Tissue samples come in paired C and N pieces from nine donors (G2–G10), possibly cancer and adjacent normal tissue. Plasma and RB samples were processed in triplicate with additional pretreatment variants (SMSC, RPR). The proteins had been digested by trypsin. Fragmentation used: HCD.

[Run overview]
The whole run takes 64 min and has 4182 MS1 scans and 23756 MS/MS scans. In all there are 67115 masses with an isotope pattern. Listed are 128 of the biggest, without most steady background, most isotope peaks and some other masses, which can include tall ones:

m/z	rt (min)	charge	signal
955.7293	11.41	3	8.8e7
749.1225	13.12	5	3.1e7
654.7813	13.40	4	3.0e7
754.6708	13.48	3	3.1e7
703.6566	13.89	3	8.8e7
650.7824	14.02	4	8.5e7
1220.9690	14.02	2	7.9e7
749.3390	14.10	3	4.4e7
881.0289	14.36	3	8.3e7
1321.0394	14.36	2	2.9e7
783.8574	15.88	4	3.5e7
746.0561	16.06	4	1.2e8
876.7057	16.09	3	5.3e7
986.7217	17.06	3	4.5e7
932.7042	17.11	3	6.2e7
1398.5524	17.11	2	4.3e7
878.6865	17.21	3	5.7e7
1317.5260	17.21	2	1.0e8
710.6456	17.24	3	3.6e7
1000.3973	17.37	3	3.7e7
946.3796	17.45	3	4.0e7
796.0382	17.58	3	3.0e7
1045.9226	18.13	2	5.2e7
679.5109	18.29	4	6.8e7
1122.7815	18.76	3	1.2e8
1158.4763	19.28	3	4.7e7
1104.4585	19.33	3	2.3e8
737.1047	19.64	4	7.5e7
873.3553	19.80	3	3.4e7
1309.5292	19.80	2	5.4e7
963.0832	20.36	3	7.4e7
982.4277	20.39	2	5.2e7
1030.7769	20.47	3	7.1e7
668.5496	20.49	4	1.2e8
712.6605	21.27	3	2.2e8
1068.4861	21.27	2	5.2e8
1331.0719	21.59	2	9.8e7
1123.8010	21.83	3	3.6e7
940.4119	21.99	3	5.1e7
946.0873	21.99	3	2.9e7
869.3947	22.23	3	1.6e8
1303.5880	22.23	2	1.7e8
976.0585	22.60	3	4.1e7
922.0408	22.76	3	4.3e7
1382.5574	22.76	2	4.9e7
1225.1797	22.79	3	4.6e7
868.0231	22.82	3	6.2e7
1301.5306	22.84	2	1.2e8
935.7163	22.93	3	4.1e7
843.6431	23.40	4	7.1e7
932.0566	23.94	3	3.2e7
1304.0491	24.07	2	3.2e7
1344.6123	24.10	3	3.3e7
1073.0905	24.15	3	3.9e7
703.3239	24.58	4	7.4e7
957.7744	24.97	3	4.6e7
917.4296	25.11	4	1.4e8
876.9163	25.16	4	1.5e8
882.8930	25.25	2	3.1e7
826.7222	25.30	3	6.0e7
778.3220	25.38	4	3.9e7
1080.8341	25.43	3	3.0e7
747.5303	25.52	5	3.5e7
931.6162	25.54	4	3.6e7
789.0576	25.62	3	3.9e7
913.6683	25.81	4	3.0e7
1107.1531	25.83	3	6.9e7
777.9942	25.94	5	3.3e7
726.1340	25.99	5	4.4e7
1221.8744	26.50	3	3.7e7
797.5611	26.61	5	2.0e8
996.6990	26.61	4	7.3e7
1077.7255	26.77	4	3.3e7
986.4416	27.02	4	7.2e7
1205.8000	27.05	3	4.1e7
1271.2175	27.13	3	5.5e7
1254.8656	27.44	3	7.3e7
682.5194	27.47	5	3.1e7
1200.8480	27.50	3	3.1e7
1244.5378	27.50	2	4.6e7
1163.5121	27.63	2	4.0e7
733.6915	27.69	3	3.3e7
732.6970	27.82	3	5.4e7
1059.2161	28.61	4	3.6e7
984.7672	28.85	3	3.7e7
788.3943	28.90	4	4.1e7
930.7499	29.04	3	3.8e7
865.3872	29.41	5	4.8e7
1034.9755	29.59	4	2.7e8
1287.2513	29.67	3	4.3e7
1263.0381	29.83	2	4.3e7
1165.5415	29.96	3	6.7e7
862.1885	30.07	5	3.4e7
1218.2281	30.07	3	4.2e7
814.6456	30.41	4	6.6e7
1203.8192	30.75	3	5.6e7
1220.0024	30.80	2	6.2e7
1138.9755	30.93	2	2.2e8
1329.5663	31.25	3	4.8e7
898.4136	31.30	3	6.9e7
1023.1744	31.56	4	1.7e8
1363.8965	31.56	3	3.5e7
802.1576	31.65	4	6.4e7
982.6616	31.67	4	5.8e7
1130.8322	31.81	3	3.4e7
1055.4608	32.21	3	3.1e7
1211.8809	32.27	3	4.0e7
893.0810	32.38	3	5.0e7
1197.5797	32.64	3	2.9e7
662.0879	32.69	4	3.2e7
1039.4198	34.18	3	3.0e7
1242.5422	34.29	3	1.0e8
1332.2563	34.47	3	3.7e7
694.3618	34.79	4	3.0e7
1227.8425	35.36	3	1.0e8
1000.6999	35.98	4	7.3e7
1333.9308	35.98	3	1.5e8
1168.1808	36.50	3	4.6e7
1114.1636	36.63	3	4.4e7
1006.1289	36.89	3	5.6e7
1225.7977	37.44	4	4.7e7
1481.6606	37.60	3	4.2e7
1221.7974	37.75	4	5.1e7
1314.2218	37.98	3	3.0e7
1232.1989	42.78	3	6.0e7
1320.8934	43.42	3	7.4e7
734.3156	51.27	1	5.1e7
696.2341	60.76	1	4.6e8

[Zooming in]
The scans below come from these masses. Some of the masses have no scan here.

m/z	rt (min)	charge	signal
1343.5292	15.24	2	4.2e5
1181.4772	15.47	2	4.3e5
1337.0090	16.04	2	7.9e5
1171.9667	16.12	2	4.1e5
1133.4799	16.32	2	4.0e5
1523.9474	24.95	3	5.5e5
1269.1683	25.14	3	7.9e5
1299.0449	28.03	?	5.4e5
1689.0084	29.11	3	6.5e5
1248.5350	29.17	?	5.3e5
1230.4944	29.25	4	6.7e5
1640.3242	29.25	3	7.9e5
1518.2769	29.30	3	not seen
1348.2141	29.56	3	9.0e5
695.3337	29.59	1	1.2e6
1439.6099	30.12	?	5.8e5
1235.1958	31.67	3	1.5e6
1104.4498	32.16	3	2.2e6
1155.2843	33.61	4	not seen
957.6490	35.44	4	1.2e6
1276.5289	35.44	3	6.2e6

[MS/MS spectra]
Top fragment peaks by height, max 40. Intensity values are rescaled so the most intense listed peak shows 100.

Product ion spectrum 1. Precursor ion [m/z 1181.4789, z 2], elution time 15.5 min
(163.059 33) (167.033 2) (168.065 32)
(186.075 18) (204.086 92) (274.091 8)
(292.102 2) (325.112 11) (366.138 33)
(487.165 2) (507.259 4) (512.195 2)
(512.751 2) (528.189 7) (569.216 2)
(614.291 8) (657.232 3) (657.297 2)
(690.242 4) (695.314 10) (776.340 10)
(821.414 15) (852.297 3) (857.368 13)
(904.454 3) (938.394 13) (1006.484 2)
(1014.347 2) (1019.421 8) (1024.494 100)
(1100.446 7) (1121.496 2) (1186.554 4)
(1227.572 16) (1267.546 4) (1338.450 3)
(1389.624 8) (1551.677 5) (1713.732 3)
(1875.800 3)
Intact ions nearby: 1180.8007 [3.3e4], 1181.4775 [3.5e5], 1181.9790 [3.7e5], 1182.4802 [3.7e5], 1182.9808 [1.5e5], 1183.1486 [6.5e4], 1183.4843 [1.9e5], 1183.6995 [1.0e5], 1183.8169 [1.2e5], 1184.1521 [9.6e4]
Annotated peaks: no ion series assigned
First choice: none found

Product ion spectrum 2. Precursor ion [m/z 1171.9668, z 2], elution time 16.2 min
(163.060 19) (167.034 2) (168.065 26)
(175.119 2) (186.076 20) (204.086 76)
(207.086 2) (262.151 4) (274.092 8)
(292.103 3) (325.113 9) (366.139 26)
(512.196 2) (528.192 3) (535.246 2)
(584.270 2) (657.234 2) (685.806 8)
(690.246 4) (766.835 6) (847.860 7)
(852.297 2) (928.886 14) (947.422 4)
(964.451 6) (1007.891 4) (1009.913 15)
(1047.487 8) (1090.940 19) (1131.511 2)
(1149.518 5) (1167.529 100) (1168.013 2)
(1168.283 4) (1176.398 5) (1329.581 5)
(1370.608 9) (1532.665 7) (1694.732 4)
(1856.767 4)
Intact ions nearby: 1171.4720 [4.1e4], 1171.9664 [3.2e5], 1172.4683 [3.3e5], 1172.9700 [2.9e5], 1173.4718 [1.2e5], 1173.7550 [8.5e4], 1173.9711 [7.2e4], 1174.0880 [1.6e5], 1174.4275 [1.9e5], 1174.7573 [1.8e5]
Annotated peaks:
- 175.119: y1
- 262.151: y2
- 535.246: y5
- 168.065: ox HexNAc-2H2O
- 186.076: ox HexNAc-H2O
- 204.086: ox HexNAc
- 366.139: ox HexHexNAc
- 512.196: ox HexHexNAcFuc
- 528.192: ox Hex2HexNAc
- 766.835: Y2+Fuc(2+)
- 1329.581: Y1+Fuc
- 1532.665: Y2+Fuc
First choice: ALM[Oxidation]NGSESR with an N-glycan of about 1362 Da, composition not settled (prob. 90%)

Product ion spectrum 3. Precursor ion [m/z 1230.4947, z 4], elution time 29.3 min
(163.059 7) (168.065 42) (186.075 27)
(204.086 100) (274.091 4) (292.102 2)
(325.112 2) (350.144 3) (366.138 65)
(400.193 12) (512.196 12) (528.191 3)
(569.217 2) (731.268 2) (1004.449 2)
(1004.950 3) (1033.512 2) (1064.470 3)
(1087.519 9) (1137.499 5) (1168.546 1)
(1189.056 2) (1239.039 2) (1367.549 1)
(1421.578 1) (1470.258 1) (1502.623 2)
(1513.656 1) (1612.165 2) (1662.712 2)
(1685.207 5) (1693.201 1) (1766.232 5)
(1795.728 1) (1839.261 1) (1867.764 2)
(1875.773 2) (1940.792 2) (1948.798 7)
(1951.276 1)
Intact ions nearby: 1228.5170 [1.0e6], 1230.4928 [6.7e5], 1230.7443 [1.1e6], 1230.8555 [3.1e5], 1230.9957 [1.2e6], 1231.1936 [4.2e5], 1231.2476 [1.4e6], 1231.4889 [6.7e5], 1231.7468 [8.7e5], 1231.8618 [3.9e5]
Annotated peaks: no ion series assigned
First choice: unassigned

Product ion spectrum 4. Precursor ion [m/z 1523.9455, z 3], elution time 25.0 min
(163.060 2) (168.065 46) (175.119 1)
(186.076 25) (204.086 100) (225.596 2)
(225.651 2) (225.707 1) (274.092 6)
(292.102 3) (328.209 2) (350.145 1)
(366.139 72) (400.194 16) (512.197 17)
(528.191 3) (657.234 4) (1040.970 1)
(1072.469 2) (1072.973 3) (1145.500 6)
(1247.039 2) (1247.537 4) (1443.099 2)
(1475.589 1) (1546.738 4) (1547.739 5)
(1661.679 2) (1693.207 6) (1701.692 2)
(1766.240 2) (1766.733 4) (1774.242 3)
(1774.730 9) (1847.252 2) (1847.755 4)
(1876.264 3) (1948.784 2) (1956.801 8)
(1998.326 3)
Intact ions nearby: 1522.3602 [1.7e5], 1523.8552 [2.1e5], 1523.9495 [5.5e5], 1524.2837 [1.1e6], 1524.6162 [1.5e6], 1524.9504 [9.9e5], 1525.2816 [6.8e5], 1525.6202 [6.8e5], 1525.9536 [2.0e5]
Annotated peaks: no ion series assigned
First choice: no confident match

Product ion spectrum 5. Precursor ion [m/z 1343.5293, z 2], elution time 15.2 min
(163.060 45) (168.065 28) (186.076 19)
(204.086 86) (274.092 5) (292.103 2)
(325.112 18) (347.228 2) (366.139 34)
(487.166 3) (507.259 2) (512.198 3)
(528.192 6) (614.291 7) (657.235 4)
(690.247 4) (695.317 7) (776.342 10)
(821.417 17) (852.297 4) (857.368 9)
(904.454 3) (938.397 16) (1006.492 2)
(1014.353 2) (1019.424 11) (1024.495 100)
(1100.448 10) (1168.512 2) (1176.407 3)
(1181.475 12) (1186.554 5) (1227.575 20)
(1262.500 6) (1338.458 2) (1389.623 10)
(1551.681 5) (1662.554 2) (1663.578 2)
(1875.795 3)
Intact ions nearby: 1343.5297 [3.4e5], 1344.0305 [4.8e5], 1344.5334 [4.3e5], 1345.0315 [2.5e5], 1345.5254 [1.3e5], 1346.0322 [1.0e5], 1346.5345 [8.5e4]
Annotated peaks:
- 347.228: y3
- 507.259: y4
- 168.065: ox HexNAc-2H2O
- 186.076: ox HexNAc-H2O
- 204.086: ox HexNAc
- 366.139: ox HexHexNAc
- 528.192: ox Hex2HexNAc
- 614.291: Y2(2+)
- 695.317: Y3(2+)
- 776.342: Y4(2+)
- 821.417: Y0
- 857.368: Y5(2+)
- 1024.495: Y1
- 1227.575: Y2
- 1389.623: Y3
- 1551.681: Y4
First choice: SLNC[Carbamidomethyl]TVK, glycosylated (about 1865 Da of glycan, composition uncertain) (prob. 90%)

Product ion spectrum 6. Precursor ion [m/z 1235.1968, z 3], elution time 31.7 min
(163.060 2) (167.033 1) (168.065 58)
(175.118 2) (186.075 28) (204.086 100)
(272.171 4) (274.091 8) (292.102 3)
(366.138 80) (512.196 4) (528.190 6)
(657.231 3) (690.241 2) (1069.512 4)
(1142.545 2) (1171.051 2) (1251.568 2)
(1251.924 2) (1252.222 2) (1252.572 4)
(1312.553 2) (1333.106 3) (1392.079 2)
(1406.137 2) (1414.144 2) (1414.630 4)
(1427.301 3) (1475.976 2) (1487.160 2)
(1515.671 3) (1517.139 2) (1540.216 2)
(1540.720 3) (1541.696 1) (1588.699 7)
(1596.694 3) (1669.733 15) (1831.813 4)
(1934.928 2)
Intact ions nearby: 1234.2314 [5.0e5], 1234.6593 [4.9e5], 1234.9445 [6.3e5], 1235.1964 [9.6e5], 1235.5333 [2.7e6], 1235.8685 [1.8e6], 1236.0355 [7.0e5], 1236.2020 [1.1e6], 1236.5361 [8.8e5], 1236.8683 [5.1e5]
Annotated peaks: no ion series assigned
First choice: unknown

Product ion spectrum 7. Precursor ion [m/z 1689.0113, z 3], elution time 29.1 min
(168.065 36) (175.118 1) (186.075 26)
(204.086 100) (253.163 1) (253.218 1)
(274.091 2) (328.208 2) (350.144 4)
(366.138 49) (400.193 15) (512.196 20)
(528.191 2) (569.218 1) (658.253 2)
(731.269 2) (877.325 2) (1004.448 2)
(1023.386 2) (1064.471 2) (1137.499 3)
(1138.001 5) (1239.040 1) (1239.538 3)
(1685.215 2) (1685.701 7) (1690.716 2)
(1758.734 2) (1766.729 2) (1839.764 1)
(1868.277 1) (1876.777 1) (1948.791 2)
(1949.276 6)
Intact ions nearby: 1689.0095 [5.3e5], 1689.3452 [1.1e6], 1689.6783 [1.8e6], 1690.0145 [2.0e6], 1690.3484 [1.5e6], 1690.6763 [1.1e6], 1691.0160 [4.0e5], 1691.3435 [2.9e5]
Annotated peaks: no ion series assigned
First choice: no reliable match

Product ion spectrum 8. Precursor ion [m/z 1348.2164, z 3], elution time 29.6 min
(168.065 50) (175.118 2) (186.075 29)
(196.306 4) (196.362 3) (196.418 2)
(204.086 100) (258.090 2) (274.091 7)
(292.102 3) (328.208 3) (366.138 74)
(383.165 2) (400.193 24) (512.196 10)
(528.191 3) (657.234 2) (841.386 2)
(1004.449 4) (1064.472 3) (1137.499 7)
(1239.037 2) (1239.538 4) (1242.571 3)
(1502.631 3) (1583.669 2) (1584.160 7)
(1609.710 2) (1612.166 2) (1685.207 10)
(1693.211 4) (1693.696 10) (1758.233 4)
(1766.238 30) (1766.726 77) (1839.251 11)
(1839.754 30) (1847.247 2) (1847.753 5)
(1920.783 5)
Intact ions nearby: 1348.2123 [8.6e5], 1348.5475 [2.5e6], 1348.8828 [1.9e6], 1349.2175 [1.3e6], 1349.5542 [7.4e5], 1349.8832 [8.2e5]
Annotated peaks:
- 175.118: y1
- 400.193: b3
- 841.386: b7
- 383.165: b3-NH3
- 168.065: ox HexNAc-2H2O
- 186.075: ox HexNAc-H2O
- 204.086: ox HexNAc
- 366.138: ox HexHexNAc
- 512.196: ox HexHexNAcFuc
- 528.191: ox Hex2HexNAc
- 1064.472: Y1(2+)
- 1137.499: Y1+Fuc(2+)
- 1239.037: Y2+Fuc(2+)
- 1239.538: Y2+Fuc(2+)+i
First choice: RQDPASWNETFAEMSR, glycosylated (about 2118 Da of glycan, composition uncertain) (prob. 90%)

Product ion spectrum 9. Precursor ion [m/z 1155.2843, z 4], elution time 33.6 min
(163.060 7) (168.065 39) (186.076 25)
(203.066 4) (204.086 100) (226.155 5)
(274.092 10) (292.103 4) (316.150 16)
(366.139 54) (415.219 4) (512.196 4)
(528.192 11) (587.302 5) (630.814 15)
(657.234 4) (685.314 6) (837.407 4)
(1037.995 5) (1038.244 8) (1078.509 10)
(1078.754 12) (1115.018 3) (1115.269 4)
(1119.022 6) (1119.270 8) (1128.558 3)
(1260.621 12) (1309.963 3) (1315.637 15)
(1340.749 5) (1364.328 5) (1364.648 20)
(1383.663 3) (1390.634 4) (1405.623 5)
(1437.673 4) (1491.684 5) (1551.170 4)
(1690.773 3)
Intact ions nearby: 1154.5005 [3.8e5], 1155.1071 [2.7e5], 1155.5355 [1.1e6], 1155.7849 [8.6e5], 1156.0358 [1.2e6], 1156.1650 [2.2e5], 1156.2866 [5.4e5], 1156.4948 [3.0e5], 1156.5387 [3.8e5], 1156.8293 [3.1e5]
Annotated peaks: no ion series assigned
First choice: no confident match

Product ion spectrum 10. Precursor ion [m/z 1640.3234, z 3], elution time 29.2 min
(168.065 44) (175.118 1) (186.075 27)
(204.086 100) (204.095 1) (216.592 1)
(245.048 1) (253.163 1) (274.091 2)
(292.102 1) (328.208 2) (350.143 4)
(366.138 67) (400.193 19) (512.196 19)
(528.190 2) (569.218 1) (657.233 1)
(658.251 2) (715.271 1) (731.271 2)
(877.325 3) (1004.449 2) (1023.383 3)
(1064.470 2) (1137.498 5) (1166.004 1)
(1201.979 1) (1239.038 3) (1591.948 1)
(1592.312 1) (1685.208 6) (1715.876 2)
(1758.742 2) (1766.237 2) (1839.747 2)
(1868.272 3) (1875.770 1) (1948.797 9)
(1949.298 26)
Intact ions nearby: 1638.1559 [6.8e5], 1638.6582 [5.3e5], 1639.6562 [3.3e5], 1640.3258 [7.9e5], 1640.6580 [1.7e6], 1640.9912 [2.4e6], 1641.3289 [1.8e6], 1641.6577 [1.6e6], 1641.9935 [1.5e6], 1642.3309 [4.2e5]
Annotated peaks: no ion series assigned
First choice: no reliable match

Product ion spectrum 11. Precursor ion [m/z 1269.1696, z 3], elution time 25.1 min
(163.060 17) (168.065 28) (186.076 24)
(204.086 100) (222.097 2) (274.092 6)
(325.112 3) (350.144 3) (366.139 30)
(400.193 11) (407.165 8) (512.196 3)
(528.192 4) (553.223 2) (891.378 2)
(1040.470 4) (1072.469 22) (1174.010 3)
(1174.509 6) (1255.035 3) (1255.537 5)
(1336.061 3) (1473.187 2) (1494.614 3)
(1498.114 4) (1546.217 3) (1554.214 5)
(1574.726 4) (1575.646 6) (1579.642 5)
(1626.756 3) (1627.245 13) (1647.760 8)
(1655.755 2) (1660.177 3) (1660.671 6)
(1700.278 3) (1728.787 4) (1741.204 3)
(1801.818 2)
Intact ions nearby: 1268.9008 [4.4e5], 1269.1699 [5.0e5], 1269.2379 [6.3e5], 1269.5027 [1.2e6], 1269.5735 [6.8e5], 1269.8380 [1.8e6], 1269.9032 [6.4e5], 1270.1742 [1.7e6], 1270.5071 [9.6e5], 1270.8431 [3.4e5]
Annotated peaks: no ion series assigned
First choice: not identified

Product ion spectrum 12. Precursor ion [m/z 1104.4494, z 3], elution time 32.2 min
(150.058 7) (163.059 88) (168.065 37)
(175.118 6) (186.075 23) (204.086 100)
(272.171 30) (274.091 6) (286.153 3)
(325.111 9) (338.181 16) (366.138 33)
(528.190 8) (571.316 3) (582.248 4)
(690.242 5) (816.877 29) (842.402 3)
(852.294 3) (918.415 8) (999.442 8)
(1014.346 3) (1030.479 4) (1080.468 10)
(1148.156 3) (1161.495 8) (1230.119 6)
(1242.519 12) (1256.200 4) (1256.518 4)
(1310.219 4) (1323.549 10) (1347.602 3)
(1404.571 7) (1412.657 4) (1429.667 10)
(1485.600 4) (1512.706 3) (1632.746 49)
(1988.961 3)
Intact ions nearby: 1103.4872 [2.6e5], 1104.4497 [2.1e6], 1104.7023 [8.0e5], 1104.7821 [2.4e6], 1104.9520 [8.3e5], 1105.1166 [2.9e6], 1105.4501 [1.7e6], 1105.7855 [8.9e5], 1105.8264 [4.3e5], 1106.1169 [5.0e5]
Annotated peaks:
- 175.118: y1
- 338.181: y2
- 582.248: y4
- 842.402: y6
- 1030.479: y8
- 286.153: b2
- 168.065: ox HexNAc-2H2O
- 186.075: ox HexNAc-H2O
- 204.086: ox HexNAc
- 274.091: ox NeuAc-H2O
- 366.138: ox HexHexNAc
- 528.190: ox Hex2HexNAc
- 816.877: Y1(2+)
- 918.415: Y2(2+)
- 999.442: Y3(2+)
- 1080.468: Y4(2+)
- 1161.495: Y5(2+)
- 1429.667: Y0
- 1632.746: Y1
First choice: VWNSTFIEDYR with an N-glycan of about 1882 Da, composition not settled (prob. 90%)

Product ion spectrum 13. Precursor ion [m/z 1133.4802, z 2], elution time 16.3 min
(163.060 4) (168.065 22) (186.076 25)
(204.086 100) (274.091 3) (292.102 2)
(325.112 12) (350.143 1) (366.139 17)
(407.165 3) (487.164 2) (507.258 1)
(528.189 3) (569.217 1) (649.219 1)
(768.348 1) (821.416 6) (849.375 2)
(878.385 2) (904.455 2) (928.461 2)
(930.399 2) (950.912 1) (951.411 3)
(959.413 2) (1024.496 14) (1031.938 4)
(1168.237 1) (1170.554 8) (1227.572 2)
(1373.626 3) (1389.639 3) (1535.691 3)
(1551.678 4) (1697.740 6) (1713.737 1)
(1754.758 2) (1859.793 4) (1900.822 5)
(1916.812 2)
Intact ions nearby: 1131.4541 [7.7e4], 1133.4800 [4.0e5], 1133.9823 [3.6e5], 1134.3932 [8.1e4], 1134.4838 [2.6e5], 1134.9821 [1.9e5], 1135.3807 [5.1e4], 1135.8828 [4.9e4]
Annotated peaks: no ion series assigned
First choice: none found

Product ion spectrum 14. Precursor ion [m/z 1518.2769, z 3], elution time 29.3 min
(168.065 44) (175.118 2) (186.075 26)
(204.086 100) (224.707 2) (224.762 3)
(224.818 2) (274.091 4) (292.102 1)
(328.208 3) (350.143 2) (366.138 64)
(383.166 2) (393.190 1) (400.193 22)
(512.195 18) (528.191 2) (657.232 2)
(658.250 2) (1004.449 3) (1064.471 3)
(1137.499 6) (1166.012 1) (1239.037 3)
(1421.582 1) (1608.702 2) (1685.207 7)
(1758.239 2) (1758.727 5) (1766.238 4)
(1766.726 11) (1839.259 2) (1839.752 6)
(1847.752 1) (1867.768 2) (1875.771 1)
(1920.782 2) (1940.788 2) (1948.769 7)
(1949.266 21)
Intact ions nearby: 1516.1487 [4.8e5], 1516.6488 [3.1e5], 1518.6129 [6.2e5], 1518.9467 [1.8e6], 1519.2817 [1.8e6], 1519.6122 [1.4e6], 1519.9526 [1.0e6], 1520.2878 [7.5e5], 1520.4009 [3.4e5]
Annotated peaks:
- 175.118: y1
- 393.190: y3
- 400.193: b3
- 383.166: b3-NH3
- 168.065: ox HexNAc-2H2O
- 186.075: ox HexNAc-H2O
- 204.086: ox HexNAc
- 274.091: ox NeuAc-H2O
- 292.102: ox NeuAc
- 366.138: ox HexHexNAc
- 512.195: ox HexHexNAcFuc
- 528.191: ox Hex2HexNAc
- 657.232: ox HexHexNAcNeuAc
- 1064.471: Y1(2+)
- 1137.499: Y1+Fuc(2+)
- 1166.012: Y2(2+)
- 1239.037: Y2+Fuc(2+)
First choice: RQDPASWN[Glycan:HexNAc6Hex6Fuc1NeuAc1]ETFAEMSR (prob. 90%)

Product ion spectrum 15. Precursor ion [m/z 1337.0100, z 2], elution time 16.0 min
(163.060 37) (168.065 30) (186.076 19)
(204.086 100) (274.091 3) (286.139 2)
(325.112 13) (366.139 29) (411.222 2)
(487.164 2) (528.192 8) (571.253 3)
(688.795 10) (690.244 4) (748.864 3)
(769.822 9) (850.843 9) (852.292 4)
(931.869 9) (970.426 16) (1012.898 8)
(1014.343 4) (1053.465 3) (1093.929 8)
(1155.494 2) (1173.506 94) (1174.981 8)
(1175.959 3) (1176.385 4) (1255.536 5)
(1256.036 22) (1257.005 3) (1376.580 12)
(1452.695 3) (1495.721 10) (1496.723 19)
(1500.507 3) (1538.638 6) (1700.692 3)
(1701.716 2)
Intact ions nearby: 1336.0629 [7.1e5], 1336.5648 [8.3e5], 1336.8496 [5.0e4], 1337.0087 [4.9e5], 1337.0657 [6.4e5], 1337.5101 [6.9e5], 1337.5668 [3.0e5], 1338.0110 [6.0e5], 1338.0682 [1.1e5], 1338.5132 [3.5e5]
Annotated peaks:
- 411.222: y3
- 571.253: y4
- 286.139: b3
- 168.065: ox HexNAc-2H2O
- 186.076: ox HexNAc-H2O
- 204.086: ox HexNAc
- 366.139: ox HexHexNAc
- 528.192: ox Hex2HexNAc
- 688.795: Y2(2+)
- 769.822: Y3(2+)
- 850.843: Y4(2+)
- 931.869: Y5(2+)
- 970.426: Y0
- 1173.506: Y1
- 1376.580: Y2
- 1538.638: Y3
- 1700.692: Y4
First choice: DAVNC[Carbamidomethyl]TYK with an N-glycan of about 1703 Da, composition not settled (prob. 90%)

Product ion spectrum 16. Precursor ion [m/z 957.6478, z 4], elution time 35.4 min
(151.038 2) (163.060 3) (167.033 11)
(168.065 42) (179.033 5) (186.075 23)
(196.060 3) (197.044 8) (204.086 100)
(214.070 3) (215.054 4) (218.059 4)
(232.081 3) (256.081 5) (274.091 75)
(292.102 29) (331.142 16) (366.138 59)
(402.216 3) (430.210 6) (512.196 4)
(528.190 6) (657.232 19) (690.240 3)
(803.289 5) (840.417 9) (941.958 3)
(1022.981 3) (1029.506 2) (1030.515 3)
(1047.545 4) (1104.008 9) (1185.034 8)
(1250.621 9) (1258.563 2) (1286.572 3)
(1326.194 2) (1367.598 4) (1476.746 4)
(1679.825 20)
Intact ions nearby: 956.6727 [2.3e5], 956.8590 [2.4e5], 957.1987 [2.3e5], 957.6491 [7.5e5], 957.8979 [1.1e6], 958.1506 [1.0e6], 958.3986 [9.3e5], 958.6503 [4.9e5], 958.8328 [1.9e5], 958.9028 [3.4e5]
Annotated peaks:
- 1047.545: y9
- 218.059: b2
- 331.142: b3
- 430.210: b4
- 1030.515: y9-NH3
- 402.216: a4
- 168.065: ox HexNAc-2H2O
- 186.075: ox HexNAc-H2O
- 204.086: ox HexNAc
- 274.091: ox NeuAc-H2O
- 292.102: ox NeuAc
- 366.138: ox HexHexNAc
- 512.196: ox HexHexNAcFuc
- 528.190: ox Hex2HexNAc
- 657.232: ox HexHexNAcNeuAc
- 840.417: Y1(2+)
- 941.958: Y2(2+)
- 1022.981: Y3(2+)
- 1104.008: Y4(2+)
- 1185.034: Y5(2+)
- 1476.746: Y0
- 1679.825: Y1
First choice: C[Carbamidomethyl]GLVPVLAENYN[Glycan:HexNAc4Hex5Fuc1NeuAc2]K (prob. 90%)

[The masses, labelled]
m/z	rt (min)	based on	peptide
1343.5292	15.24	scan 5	SLNC[Carbamidomethyl]TVK, glycosylated (about 1865 Da of glycan, composition uncertain)
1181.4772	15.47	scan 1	not assigned
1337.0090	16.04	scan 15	DAVNC[Carbamidomethyl]TYK, glycosylated (about 1703 Da of glycan, composition uncertain)
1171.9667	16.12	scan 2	ALM[Oxidation]NGSESR plus an N-glycan near 1362 Da; its composition is open
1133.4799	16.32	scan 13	not assigned
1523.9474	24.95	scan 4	not assigned
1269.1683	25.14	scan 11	not assigned
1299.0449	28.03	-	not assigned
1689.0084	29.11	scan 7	not assigned
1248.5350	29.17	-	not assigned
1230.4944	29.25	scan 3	not assigned
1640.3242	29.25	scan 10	not assigned
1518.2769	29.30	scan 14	RQDPASWN[Glycan:HexNAc6Hex6Fuc1NeuAc1]ETFAEMSR
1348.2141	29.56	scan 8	RQDPASWNETFAEMSR with an N-glycan of about 2118 Da, composition not settled
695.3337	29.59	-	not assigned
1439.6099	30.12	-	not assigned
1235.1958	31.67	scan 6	not assigned
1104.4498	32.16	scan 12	VWNSTFIEDYR with an N-glycan of about 1882 Da, composition not settled
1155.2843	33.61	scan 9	not assigned
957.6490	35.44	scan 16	C[Carbamidomethyl]GLVPVLAENYN[Glycan:HexNAc4Hex5Fuc1NeuAc2]K
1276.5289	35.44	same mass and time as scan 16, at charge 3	C[Carbamidomethyl]GLVPVLAENYN[Glycan:HexNAc4Hex5Fuc1NeuAc2]K